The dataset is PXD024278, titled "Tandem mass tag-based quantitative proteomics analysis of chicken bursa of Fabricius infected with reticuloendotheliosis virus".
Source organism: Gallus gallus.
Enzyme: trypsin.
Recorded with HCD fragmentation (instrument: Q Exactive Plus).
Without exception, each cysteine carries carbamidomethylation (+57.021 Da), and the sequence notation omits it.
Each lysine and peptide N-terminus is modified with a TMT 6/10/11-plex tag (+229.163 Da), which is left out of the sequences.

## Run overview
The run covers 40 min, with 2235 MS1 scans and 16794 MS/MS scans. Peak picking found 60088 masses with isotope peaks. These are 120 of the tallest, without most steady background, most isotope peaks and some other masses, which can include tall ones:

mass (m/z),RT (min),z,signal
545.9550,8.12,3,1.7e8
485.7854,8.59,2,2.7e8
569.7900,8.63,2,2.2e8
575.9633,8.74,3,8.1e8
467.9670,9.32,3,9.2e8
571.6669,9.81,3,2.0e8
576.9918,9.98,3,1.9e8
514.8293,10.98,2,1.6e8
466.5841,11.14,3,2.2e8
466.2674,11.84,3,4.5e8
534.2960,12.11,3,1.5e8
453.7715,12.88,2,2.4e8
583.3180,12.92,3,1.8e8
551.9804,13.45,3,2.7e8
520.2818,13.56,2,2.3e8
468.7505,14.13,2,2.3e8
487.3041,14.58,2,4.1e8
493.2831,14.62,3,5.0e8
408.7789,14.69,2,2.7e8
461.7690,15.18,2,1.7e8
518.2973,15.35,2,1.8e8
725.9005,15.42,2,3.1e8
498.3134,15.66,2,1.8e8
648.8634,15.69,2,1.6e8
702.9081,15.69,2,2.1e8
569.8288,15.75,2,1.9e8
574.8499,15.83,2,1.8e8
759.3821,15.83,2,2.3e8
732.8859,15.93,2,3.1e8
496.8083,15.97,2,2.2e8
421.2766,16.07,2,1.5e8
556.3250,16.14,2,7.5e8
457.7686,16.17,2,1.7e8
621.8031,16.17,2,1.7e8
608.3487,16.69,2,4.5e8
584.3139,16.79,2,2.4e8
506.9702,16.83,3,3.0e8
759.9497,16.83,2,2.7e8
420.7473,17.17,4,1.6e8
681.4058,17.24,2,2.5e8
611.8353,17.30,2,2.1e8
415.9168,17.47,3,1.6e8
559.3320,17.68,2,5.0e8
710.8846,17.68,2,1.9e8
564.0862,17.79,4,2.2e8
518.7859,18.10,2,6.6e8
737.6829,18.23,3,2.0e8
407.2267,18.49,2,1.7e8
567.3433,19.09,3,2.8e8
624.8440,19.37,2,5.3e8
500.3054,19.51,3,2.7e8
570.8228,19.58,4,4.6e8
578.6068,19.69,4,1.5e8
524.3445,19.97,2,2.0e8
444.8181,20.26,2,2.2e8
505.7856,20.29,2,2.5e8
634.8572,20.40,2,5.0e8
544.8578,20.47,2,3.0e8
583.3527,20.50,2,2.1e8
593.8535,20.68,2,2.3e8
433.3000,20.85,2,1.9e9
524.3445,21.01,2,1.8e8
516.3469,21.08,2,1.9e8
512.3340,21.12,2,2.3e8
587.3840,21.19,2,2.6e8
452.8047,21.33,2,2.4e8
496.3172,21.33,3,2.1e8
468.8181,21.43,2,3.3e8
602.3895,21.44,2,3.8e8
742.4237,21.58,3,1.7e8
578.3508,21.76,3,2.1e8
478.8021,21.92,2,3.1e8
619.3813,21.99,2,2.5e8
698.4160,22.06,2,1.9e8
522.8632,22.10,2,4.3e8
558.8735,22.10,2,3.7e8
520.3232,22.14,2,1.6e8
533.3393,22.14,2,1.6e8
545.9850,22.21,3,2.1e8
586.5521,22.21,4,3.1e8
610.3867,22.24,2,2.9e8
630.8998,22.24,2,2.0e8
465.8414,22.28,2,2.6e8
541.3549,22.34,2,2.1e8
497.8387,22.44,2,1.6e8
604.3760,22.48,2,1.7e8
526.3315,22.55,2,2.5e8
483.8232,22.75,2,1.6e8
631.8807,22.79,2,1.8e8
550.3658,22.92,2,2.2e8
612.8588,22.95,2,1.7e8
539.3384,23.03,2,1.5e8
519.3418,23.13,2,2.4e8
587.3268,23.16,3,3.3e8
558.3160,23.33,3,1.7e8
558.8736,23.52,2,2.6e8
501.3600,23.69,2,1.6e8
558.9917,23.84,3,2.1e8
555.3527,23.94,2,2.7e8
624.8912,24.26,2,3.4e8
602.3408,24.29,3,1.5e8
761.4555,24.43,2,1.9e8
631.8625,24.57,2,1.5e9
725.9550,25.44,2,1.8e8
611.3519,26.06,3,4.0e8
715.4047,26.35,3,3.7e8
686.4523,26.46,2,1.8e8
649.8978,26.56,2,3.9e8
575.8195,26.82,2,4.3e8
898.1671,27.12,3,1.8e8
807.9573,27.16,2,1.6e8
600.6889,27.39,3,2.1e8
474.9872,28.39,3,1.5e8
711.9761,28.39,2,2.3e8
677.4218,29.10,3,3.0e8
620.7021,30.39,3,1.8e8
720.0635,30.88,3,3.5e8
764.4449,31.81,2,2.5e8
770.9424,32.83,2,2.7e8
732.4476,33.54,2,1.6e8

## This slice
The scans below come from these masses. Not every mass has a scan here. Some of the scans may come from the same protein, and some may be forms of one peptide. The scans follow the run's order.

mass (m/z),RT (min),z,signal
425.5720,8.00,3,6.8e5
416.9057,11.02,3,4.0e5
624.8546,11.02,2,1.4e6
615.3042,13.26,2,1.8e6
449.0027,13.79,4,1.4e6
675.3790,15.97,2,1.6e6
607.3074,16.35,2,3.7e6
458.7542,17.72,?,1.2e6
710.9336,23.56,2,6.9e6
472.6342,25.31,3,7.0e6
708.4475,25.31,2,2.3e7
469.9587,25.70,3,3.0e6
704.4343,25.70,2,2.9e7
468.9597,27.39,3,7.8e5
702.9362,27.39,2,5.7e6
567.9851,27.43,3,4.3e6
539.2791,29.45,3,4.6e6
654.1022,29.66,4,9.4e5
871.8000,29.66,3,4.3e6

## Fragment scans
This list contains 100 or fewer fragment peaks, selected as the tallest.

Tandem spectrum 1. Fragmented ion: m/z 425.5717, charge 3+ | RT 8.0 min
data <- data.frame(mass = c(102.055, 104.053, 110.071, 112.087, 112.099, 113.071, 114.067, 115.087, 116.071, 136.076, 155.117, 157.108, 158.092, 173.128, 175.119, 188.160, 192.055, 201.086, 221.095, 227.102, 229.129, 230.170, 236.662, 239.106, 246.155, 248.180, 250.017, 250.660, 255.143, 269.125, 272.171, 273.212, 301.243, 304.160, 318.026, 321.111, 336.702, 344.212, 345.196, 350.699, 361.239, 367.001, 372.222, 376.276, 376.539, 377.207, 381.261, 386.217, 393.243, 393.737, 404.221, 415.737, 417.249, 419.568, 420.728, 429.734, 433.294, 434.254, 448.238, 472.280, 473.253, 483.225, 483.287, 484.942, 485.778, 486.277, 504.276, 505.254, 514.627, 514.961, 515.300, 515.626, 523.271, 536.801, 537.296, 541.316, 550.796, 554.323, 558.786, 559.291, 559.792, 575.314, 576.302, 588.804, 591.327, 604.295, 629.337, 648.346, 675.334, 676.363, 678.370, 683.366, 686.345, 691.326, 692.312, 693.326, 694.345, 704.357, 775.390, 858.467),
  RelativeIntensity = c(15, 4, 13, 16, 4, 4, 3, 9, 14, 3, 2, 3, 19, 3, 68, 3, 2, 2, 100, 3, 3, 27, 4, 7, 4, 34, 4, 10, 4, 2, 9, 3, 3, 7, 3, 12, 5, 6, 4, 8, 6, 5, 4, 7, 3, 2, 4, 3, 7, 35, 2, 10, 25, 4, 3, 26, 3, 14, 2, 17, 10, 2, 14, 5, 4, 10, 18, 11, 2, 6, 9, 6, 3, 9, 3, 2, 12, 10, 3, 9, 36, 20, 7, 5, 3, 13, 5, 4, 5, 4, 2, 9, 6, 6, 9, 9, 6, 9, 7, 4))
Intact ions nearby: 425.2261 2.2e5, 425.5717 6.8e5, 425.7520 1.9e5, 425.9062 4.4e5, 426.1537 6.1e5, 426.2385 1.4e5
Marked peaks: 102.06 is immonium E | 112.09 is immonium R-NH3 | 157.11 is y1-H2O | 158.09 is y1-NH3 | 175.12 is y1 | 230.17 is cleaved tag | 250.66 is b2^2 | 304.16 is y2 | 344.21 is b1 | 350.70 is b4^2 | 386.22 is b5^2 | 417.25 is y3 | 419.57 is precursor-H2O^3 | 420.73 is b6-H2O^2 | 429.73 is b6^2 | 483.29 is b2-NH3 | 486.28 is b7^2 | 504.28 is y4 | 550.80 is b8^2 | 554.32 is b3-NH3 | 575.31 is y5 | 683.37 is b4-NH3 | 686.35 is y6-H2O | 704.36 is y6 | 775.39 is y7 | 858.47 is b6
First choice: NRAEASLER (confidence 0.99)

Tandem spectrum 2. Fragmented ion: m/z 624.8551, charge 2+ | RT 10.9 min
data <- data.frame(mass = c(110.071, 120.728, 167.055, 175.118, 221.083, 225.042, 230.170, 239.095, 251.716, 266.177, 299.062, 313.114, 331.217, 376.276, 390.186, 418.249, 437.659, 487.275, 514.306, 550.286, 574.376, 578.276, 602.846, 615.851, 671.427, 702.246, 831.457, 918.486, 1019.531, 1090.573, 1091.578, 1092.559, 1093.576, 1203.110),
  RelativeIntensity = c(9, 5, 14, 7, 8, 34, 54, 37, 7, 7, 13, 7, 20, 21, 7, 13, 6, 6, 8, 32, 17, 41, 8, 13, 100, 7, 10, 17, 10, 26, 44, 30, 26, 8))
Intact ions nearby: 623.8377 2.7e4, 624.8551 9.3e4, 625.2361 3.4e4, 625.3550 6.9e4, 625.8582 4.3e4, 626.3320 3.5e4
Marked peaks: 230.17 is cleaved tag | 331.22 is b1 | 376.28 is y1 | 418.25 is b2 | 550.29 is a3 | 574.38 is y3 | 578.28 is b3 | 615.85 is precursor-H2O^2 | 671.43 is y4 | 831.46 is y5 | 918.49 is y6
First choice: TSCPPTK (confidence 0.95)

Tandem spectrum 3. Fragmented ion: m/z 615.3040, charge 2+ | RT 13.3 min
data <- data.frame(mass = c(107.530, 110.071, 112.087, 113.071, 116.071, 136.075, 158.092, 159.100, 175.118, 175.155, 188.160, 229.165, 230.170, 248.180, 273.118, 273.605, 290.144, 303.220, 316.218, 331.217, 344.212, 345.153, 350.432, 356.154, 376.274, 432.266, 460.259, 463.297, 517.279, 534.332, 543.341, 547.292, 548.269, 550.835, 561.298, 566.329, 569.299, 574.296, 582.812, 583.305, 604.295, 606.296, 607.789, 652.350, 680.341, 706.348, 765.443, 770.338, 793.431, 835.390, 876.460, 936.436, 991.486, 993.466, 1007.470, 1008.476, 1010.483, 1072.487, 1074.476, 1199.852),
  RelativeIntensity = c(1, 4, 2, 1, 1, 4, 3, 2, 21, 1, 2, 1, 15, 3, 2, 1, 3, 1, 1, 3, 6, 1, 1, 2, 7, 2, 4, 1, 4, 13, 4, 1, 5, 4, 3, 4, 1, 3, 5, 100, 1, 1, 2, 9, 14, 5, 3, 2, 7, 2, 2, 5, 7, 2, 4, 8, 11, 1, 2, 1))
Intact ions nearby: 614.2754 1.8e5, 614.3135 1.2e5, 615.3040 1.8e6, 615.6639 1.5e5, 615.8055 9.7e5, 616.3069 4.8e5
Marked peaks: 112.09 is immonium R-NH3 | 136.08 is immonium Y | 158.09 is y1-NH3 | 175.12 is y1 | 230.17 is cleaved tag | 273.12 is y2-NH3 | 290.14 is y2 | 303.22 is a1 | 331.22 is b1 | 432.27 is a2 | 460.26 is b2 | 517.28 is b3 | 583.31 is precursor-CH4SO^2 | 606.30 is precursor-H2O^2 | 652.35 is a4 | 680.34 is b4 | 706.35 is y6-CH4SO | 770.34 is y6 | 793.43 is b5 | 835.39 is y7-CH4SO | 876.46 is b6-CH4SO | 991.49 is b7-CH4SO
First choice: TEGYLM(+15.99)DR (confidence 0.99)

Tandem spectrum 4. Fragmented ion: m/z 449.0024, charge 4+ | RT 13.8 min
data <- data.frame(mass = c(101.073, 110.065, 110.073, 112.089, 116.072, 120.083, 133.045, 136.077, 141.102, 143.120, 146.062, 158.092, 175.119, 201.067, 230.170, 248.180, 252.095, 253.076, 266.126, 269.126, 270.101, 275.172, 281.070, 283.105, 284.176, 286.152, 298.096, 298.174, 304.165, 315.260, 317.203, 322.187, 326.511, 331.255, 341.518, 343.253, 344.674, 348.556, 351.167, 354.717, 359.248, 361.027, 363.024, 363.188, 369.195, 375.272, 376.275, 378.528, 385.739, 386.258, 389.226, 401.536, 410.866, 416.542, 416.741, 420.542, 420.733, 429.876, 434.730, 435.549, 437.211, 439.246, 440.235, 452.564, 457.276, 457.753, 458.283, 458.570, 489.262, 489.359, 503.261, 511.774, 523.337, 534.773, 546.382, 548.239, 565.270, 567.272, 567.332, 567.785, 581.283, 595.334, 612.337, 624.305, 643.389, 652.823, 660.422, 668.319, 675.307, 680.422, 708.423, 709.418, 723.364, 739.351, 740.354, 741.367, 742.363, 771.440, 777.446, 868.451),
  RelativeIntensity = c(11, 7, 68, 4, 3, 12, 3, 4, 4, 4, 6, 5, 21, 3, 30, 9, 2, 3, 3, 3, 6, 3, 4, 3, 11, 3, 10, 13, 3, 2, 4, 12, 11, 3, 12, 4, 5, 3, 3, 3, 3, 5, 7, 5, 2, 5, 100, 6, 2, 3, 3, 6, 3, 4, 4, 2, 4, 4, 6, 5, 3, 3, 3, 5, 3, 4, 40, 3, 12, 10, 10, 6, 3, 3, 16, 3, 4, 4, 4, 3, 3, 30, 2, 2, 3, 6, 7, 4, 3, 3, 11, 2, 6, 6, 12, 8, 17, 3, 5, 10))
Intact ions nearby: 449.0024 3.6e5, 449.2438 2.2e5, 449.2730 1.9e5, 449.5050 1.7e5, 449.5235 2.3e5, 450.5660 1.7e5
Marked peaks: 110.07 is immonium H | 230.17 is cleaved tag | 266.13 is internal HQ | 270.10 is internal CH-CO | 298.10 is internal CH | 298.17 is b3^2 | 315.26 is a1 | 343.25 is b1 | 354.72 is b4^2 | 359.25 is y1-NH3 | 376.28 is y1 | 378.53 is b7^3 | 416.54 is b8^3 | 434.73 is b5^2 | 435.55 is b9^3 | 458.28 is b2 | 489.36 is y2 | 503.26 is b6^2 | 534.77 is y7-NH3^2 | 546.38 is y3 | 548.24 is internal HICH | 595.33 is b3 | 624.31 is b8^2 | 643.39 is y4-NH3 | 652.82 is b9^2 | 660.42 is y4 | 708.42 is b4 | 868.45 is b5
First choice: IDHICHQNGIK (confidence 0.99)

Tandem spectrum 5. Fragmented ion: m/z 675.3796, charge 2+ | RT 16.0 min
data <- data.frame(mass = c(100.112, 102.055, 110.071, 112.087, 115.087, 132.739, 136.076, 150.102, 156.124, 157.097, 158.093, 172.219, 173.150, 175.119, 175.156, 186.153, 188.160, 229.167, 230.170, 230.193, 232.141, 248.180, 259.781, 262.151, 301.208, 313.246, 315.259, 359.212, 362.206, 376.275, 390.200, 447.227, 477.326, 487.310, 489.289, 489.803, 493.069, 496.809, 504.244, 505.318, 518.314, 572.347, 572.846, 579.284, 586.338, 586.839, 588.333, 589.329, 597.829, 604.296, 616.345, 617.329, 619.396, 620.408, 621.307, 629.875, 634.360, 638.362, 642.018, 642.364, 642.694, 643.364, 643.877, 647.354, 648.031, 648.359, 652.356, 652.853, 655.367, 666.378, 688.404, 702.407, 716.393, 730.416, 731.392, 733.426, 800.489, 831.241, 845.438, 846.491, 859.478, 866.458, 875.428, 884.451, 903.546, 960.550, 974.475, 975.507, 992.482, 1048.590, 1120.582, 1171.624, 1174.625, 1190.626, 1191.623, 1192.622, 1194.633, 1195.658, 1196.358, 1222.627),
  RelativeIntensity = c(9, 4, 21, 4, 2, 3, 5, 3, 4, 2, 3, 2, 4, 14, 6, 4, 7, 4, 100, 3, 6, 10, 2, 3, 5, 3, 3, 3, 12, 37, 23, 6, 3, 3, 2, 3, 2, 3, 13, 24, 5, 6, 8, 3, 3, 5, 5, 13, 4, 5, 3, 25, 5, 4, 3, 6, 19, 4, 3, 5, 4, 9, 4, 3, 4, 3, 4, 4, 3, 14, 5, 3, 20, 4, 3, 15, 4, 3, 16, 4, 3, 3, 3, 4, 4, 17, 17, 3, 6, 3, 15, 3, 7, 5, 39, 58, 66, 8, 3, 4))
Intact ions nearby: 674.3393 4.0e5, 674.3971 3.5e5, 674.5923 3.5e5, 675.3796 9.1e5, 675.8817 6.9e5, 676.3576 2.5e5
Marked peaks: 102.06 is immonium E | 230.17 is cleaved tag | 362.21 is a1 | 376.28 is y1 | 390.20 is b1 | 447.23 is b2 | 487.31 is y2-H2O | 504.24 is b3 | 505.32 is y2 | 589.33 is a4 | 616.35 is y3-H2O | 617.33 is b4 | 634.36 is y3 | 666.38 is precursor-H2O^2 | 688.40 is a5 | 716.39 is b5 | 733.43 is y4 | 845.44 is b6 | 903.55 is y6 | 960.55 is y7 | 974.48 is b7
First choice: CGGLVEEK (confidence 0.99)

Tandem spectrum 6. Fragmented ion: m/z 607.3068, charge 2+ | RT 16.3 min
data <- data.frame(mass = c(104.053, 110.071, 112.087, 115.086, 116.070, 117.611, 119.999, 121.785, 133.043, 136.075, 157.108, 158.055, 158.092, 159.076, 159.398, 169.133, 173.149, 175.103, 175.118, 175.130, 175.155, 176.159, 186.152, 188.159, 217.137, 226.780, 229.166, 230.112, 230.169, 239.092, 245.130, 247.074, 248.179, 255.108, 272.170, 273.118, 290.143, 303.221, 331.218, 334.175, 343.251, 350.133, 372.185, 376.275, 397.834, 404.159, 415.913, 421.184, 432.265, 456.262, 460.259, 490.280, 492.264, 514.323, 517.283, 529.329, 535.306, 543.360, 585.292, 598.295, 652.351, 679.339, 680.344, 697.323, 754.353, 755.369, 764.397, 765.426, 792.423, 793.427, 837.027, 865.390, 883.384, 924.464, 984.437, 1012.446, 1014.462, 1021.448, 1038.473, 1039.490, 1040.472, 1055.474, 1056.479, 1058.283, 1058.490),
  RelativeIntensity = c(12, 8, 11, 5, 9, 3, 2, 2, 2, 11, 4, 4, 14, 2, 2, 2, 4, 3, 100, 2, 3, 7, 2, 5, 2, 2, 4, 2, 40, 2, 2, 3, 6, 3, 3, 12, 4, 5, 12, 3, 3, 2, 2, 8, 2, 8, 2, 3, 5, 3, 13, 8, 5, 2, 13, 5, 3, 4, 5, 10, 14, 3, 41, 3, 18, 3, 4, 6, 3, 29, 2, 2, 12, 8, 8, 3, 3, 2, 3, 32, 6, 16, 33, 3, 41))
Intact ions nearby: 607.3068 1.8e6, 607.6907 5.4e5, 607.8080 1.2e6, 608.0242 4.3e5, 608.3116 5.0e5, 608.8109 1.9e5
Against scan 3, this peptide measures about 15.99 Da lighter. Shared peaks include that scan's b1, b2, b3, b4, b5, y1 and y2. Moved by the same mass: that scan's y6 to 754.35.
Marked peaks: 104.05 is immonium M | 112.09 is immonium R-NH3 | 136.08 is immonium Y | 157.11 is y1-H2O | 158.09 is y1-NH3 | 175.12 is y1 | 217.14 is internal LM-CO | 230.17 is cleaved tag | 245.13 is internal LM | 247.07 is internal MD | 273.12 is y2-NH3 | 290.14 is y2 | 303.22 is a1 | 331.22 is b1 | 334.18 is internal GYL | 350.13 is internal EGY | 404.16 is y3-NH3 | 421.18 is y3 | 432.27 is a2 | 460.26 is b2 | 517.28 is b3 | 598.30 is precursor-H2O^2 | 652.35 is a4 | 680.34 is b4 | 697.32 is y5 | 754.35 is y6 | 793.43 is b5 | 865.39 is y7-H2O | 883.38 is y7 | 924.46 is b6 | 1039.49 is b7
First choice: TEGYLMDR (confidence 0.99)

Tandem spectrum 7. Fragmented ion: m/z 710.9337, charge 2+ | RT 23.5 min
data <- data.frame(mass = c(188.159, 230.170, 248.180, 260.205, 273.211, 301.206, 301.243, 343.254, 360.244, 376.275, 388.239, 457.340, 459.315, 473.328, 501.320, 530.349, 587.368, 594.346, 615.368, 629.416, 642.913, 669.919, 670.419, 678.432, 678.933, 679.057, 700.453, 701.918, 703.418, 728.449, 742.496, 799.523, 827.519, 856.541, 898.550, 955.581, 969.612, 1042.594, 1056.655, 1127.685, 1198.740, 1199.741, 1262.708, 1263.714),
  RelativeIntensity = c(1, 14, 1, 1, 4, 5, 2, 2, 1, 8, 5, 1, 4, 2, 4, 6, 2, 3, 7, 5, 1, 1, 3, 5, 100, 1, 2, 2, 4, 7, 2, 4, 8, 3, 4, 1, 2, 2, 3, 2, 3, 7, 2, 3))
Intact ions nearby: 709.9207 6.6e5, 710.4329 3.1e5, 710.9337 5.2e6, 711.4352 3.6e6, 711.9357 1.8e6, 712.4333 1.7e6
Marked peaks: 230.17 is cleaved tag | 273.21 is a1 | 301.21 is b1 | 360.24 is a2 | 376.28 is y1 | 388.24 is b2 | 473.33 is a3 | 501.32 is b3 | 530.35 is y3-CH4SO | 587.37 is a4 | 594.35 is y3 | 615.37 is b4 | 629.42 is y4-CH4SO | 678.93 is precursor-CH4SO^2 | 700.45 is a5 | 701.92 is precursor-H2O^2 | 728.45 is b5 | 742.50 is y5-CH4SO | 799.52 is a6 | 827.52 is b6 | 856.54 is y6-CH4SO | 898.55 is b7 | 1056.66 is y8-CH4SO
First choice: ASLNLVAM(+15.99)K (confidence 0.99)

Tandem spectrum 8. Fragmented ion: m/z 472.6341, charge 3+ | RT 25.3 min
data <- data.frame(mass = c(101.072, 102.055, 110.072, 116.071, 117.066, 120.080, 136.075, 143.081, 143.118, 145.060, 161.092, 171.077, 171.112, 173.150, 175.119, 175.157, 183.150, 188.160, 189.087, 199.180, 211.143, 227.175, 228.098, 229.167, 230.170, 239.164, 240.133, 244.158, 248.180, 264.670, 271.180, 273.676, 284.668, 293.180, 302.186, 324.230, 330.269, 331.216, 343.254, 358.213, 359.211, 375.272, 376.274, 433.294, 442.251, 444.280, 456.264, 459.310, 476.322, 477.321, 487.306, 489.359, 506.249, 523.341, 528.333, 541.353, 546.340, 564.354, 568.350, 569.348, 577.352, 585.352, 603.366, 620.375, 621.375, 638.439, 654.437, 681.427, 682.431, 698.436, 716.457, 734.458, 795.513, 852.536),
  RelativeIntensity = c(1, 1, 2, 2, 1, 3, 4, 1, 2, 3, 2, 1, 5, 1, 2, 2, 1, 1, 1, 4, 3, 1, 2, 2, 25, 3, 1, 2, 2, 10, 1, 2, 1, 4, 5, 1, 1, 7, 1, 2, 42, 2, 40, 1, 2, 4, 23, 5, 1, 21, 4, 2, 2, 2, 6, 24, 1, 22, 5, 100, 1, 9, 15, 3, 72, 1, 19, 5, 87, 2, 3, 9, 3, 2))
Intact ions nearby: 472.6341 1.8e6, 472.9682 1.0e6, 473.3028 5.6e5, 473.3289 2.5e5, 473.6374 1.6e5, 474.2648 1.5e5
Marked peaks: 102.06 is immonium E | 117.07 is internal GS-CO | 143.12 is internal IG-CO | 145.06 is internal GS | 161.09 is internal ST-CO | 171.08 is internal ST-H2O | 171.11 is internal IG | 183.15 is internal PL-CO | 189.09 is internal ST | 199.18 is internal LL-CO | 211.14 is internal PL | 227.18 is internal LL | 230.17 is cleaved tag | 239.16 is y2^2 | 273.68 is y3-H2O^2 | 302.19 is y4-H2O^2 | 324.23 is internal PLL | 331.22 is a1 | 359.21 is b1 | 376.27 is y1 | 456.26 is b2 | 459.31 is y2-H2O | 477.32 is y2 | 541.35 is a3 | 546.34 is y3-H2O | 564.35 is y3 | 569.35 is b3 | 603.37 is y4-H2O | 621.38 is y4 | 654.44 is a4 | 682.43 is b4 | 734.46 is y5 | 795.51 is b5 | 852.54 is b6
First choice: EPLLIGSTK (confidence 0.99)

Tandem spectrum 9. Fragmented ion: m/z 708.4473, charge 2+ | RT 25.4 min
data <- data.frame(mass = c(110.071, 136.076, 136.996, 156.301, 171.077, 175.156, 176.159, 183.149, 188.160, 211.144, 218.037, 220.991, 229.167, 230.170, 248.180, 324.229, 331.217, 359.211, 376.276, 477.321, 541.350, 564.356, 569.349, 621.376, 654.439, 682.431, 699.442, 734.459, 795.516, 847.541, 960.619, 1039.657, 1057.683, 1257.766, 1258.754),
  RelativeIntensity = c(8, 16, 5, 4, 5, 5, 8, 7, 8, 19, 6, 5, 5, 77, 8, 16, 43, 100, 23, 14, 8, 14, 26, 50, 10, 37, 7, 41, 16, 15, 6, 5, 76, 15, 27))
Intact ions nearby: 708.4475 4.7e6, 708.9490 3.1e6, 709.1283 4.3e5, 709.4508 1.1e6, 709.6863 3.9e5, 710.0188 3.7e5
The same neutral mass as scan 8, at another charge and at about the same time. The peaks in common include that scan's b3, b4, b5, y1, y2, y3, y4 and y5.
Marked peaks: 183.15 is internal PL-CO | 211.14 is internal PL | 230.17 is cleaved tag | 324.23 is internal PLL | 331.22 is a1 | 359.21 is b1 | 376.28 is y1 | 477.32 is y2 | 541.35 is a3 | 564.36 is y3 | 569.35 is b3 | 621.38 is y4 | 654.44 is a4 | 682.43 is b4 | 699.44 is precursor-H2O^2 | 734.46 is y5 | 795.52 is b5 | 847.54 is y6 | 960.62 is y7 | 1039.66 is y8-H2O | 1057.68 is y8
First choice: EPLLIGSTK (confidence 0.99)

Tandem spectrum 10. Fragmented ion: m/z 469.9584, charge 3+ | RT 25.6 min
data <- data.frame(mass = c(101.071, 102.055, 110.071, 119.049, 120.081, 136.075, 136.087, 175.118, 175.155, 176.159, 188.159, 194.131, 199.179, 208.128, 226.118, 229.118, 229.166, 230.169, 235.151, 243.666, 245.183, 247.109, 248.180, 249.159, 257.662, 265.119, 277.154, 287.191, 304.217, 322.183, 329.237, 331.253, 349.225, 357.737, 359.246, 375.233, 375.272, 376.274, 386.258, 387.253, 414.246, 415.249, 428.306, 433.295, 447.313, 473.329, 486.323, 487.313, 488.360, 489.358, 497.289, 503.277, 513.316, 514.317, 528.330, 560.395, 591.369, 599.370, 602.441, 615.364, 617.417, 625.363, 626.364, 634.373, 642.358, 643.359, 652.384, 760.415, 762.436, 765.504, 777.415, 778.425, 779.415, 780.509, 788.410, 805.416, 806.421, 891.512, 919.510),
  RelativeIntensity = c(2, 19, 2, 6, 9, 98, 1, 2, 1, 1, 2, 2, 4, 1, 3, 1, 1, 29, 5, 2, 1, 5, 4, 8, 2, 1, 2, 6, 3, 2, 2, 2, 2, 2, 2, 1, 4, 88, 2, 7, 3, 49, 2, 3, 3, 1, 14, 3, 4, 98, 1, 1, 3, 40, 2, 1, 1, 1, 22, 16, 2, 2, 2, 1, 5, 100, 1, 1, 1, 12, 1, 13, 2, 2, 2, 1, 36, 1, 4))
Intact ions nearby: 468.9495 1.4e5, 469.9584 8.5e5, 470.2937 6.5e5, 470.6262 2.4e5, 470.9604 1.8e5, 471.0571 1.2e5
Marked peaks: 101.07 is immonium Q | 102.06 is immonium E | 136.08 is immonium Y | 229.12 is internal VE | 230.17 is cleaved tag | 245.18 is y2^2 | 249.16 is internal YL-CO | 277.15 is internal YL | 287.19 is b1 | 359.25 is y1-NH3 | 376.27 is y1 | 387.25 is a2 | 415.25 is b2 | 486.32 is a3 | 489.36 is y2 | 497.29 is b3-NH3 | 514.32 is b3 | 602.44 is y3 | 615.36 is a4 | 643.36 is b4 | 765.50 is y4 | 778.43 is a5 | 788.41 is b5-H2O | 806.42 is b5 | 891.51 is a6 | 919.51 is b6
First choice: GQVEYLLK (confidence 0.99)

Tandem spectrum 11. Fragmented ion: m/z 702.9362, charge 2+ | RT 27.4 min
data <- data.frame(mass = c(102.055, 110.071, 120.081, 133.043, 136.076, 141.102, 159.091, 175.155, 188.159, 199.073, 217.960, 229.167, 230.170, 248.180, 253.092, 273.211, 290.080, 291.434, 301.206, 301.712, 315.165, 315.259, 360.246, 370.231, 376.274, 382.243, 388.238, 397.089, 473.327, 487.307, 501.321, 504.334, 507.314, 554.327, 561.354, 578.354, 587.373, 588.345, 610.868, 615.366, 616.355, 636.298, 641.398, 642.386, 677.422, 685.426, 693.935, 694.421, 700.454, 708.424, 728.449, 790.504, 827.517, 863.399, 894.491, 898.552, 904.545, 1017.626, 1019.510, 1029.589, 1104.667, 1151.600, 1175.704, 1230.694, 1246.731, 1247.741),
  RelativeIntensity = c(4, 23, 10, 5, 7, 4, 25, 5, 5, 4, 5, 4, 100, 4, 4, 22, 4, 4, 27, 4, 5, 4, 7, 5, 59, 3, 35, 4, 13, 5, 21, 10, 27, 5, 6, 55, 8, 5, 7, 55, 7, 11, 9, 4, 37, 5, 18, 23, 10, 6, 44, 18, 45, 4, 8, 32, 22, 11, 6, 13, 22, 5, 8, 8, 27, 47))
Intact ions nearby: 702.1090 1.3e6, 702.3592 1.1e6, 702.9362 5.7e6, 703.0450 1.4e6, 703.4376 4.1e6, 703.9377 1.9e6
Against scan 7, the neutral mass is about 16.00 Da lighter. Shared peaks include that scan's b1, b2, b3, b4, b5, b6, b7 and y1. Shifted by that mass: scan 7's y3 to 578.35.
Marked peaks: 230.17 is cleaved tag | 273.21 is a1 | 301.21 is b1 | 315.17 is internal SLN | 360.25 is a2 | 370.23 is b2-H2O | 376.27 is y1 | 388.24 is b2 | 473.33 is a3 | 501.32 is b3 | 507.31 is y2 | 578.35 is y3 | 587.37 is a4 | 615.37 is b4 | 677.42 is y4 | 693.94 is precursor-H2O^2 | 694.42 is precursor-NH3^2 | 700.45 is a5 | 728.45 is b5 | 790.50 is y5 | 827.52 is b6 | 898.55 is b7 | 904.55 is y6 | 1017.63 is y7 | 1029.59 is b8 | 1104.67 is y8
First choice: ASLNLVAMK (confidence 0.99)

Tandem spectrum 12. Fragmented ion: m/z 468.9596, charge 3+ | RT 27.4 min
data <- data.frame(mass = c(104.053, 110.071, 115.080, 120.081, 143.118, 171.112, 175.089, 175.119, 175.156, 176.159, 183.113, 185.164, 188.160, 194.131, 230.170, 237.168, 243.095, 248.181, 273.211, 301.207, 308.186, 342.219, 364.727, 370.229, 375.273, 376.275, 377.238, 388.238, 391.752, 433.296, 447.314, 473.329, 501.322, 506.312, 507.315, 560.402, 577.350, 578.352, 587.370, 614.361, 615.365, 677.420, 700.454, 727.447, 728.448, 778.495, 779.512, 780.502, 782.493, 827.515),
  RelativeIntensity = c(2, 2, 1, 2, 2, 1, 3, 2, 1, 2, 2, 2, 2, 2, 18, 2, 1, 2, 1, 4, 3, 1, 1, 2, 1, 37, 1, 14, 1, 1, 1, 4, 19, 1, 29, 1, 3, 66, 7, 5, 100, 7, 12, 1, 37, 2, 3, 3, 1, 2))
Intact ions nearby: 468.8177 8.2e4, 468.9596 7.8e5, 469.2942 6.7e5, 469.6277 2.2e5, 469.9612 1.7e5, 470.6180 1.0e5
Same neutral mass as scan 11, at another charge and at about the same time. Shared peaks include scan 11's b3, b4, b5, b6, y1, y2, y3 and y4.
Marked peaks: 104.05 is immonium M | 143.12 is internal VA-CO | 171.11 is internal VA | 230.17 is cleaved tag | 273.21 is a1 | 301.21 is b1 | 370.23 is b2-H2O | 376.28 is y1 | 388.24 is b2 | 473.33 is a3 | 501.32 is b3 | 507.32 is y2 | 578.35 is y3 | 587.37 is a4 | 615.37 is b4 | 677.42 is y4 | 700.45 is a5 | 728.45 is b5 | 827.52 is b6
First choice: ASLNLVAMK (confidence 0.99)

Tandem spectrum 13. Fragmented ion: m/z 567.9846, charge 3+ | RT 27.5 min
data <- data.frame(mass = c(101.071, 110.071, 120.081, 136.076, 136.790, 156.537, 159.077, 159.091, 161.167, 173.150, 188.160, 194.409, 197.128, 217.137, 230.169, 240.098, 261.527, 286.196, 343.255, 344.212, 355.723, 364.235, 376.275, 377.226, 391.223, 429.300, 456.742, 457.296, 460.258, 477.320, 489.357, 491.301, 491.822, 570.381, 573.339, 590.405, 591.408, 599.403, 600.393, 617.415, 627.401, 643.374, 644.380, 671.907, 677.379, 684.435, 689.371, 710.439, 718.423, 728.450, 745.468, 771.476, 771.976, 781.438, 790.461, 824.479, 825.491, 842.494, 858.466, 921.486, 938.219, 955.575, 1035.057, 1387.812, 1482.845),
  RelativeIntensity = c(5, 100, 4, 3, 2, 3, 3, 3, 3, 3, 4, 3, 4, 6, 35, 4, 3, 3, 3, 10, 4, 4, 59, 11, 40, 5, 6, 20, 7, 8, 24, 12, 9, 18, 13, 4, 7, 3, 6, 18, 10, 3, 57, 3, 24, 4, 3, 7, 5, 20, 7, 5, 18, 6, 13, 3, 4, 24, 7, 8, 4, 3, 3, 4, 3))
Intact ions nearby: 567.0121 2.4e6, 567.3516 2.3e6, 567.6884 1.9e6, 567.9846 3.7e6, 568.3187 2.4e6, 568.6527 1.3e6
Marked peaks: 110.07 is immonium H | 159.09 is immonium W | 230.17 is cleaved tag | 376.28 is y1 | 391.22 is b5^2 | 456.74 is b6^2 | 460.26 is b2 | 491.30 is y2 | 573.34 is b3 | 644.38 is b4 | 677.38 is y3 | 781.44 is b5 | 790.46 is y4
First choice: TELAHMIWDK (confidence 0.99)
Likely interfering peptide: NLLGTNIQQLK (3+), giving 457.30 is b2 | 489.36 is y2 | 570.38 is b3 | 617.42 is y3 | 627.40 is b4 | 728.45 is b5 | 842.49 is b6 | 955.58 is b7

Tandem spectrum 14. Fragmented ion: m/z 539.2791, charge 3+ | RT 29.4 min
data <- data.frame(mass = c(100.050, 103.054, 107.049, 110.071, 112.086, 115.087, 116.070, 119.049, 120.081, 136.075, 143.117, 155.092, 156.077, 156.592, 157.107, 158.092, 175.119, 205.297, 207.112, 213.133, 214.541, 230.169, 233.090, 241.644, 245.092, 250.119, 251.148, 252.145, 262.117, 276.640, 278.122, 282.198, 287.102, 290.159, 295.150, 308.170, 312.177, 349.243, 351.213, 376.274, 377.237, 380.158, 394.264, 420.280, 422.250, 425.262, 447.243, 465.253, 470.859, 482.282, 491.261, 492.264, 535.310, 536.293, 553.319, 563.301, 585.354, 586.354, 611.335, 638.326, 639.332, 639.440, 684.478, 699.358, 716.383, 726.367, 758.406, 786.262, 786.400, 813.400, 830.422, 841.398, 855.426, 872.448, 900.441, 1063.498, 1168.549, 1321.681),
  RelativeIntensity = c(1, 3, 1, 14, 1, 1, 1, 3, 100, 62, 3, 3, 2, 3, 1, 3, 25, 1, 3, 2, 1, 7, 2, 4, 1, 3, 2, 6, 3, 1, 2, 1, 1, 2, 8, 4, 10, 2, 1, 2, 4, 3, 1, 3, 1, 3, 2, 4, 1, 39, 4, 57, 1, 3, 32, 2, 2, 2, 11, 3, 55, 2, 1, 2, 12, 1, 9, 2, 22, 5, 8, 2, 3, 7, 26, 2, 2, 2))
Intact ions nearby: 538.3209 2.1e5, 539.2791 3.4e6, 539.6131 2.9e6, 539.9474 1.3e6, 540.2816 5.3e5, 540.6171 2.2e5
Marked peaks: nothing assigned
First choice: not identified

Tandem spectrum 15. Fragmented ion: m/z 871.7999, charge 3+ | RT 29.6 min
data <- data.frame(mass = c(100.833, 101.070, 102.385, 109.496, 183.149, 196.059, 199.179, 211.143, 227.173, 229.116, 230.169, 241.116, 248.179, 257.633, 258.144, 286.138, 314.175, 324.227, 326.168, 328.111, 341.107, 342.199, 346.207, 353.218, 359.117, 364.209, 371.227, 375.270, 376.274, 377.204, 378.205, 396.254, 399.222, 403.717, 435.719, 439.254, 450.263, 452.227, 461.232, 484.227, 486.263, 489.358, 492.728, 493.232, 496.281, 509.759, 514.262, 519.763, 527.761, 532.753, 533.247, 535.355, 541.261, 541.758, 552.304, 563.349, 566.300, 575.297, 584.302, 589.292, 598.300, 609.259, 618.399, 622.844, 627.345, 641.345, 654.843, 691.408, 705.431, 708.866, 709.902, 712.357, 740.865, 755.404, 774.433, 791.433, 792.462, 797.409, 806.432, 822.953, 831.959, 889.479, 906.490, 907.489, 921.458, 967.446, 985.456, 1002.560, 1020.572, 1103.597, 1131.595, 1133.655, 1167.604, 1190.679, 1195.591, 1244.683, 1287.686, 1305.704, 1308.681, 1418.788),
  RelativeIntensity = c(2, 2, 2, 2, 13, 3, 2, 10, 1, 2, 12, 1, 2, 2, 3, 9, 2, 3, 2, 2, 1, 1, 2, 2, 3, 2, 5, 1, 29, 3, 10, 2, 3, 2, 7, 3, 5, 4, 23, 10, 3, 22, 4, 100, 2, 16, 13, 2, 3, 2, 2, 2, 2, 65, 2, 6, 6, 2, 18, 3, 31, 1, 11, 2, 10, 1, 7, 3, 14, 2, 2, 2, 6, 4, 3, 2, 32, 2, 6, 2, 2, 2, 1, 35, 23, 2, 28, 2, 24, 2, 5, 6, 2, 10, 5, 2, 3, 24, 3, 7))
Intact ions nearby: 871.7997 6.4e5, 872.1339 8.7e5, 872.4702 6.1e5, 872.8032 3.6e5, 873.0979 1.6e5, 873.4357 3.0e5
Marked peaks: 101.07 is immonium Q | 183.15 is internal PL-CO | 199.18 is internal LL-CO | 211.14 is internal PL | 227.17 is internal LL | 229.12 is internal LN(+0.98) | 230.17 is cleaved tag | 257.63 is b2^2 | 286.14 is internal LN(+0.98)G | 314.18 is b3^2 | 324.23 is internal PLL | 326.17 is internal DPL | 328.11 is internal DDP | 342.20 is internal LLN(+0.98) | 353.22 is y4^2 | 359.12 is internal QDD | 376.27 is y1 | 377.20 is b1 | 378.21 is b4^2 | 399.22 is internal LLN(+0.98)G | 435.72 is b5^2 | 439.25 is internal DPLL | 450.26 is b2-CH4SO | 484.23 is b6-H2O^2 | 486.26 is a2 | 489.36 is y2 | 493.23 is b6^2 | 514.26 is b2 | 532.75 is b7-H2O^2 | 533.25 is b7-NH3^2 | 541.76 is b7^2 | 563.35 is b3-CH4SO | 589.29 is b8-H2O^2 | 598.30 is b8^2 | 618.40 is y3 | 627.35 is b3 | 654.84 is b9^2 | 691.41 is b4-CH4SO | 705.43 is y4 | 709.90 is y11^2 | 712.36 is b10^2 | 740.87 is b11^2 | 755.40 is b4 | 792.46 is y5 | 797.41 is b12^2 | 806.43 is b5-CH4SO | 889.48 is y6-H2O | 907.49 is y6 | 921.46 is b6-CH4SO | 967.45 is b6-H2O | 985.46 is b6 | 1002.56 is y7-H2O | 1020.57 is y7 | 1131.60 is b8-CH4SO | 1133.66 is y8 | 1167.60 is a8 | 1190.68 is y9 | 1195.59 is b8 | 1244.68 is b9-CH4SO | 1287.69 is y10-H2O | 1305.70 is y10 | 1308.68 is b9 | 1418.79 is y11
First choice: M(+15.99)HLQDDPLLN(+0.98)GLLDSSELK (confidence 0.99)

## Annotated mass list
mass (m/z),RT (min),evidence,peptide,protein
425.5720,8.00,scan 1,NRAEASLER,CCDC9
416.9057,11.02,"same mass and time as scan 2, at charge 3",TSCPPTK,FASN
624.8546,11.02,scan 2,TSCPPTK,FASN
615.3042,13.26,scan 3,TEGYLM(+15.99)DR,LRPPRC
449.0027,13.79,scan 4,IDHICHQNGIK,CCDC9
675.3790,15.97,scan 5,CGGLVEEK,LRPPRC
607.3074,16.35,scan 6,TEGYLMDR,LRPPRC
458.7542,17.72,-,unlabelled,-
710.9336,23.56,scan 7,ASLNLVAM(+15.99)K,FASN
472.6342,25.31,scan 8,EPLLIGSTK,FASN
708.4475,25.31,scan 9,EPLLIGSTK,FASN
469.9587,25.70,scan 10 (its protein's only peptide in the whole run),GQVEYLLK,CBX5 (rests on one peptide)
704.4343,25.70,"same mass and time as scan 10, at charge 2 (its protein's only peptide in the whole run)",GQVEYLLK,CBX5 (rests on one peptide)
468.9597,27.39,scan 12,ASLNLVAMK,FASN
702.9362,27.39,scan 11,ASLNLVAMK,FASN
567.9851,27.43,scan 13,TELAHMIWDK,LRPPRC
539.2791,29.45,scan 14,unlabelled,-
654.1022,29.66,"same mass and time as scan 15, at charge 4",M(+15.99)HLQDDPLLN(+0.98)GLLDSSELK,FASN
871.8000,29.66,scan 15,M(+15.99)HLQDDPLLN(+0.98)GLLDSSELK,FASN

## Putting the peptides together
- Scans 1 and 4: 2 peptides of SUMO-activating enzyme subunit 1 (CCDC9, A0A8V0Y7K7). These scans cover residues 93-101 and 145-155 of its 345 residues.
- Scans 2, 7, 8, 9, 11, 12 and 15: 4 peptides of Fatty acid synthase (FASN, P12276). These scans cover residues 318-326, 1212-1230, 1389-1397 and 1882-1888 of its 2512 residues.
- Scans 3, 5, 6 and 13: 3 peptides of Leucine rich pentatricopeptide repeat containing (LRPPRC, A0A8V0ZKH6). These scans cover residues 173-182, 326-333 and 1301-1308 of its 1418 residues.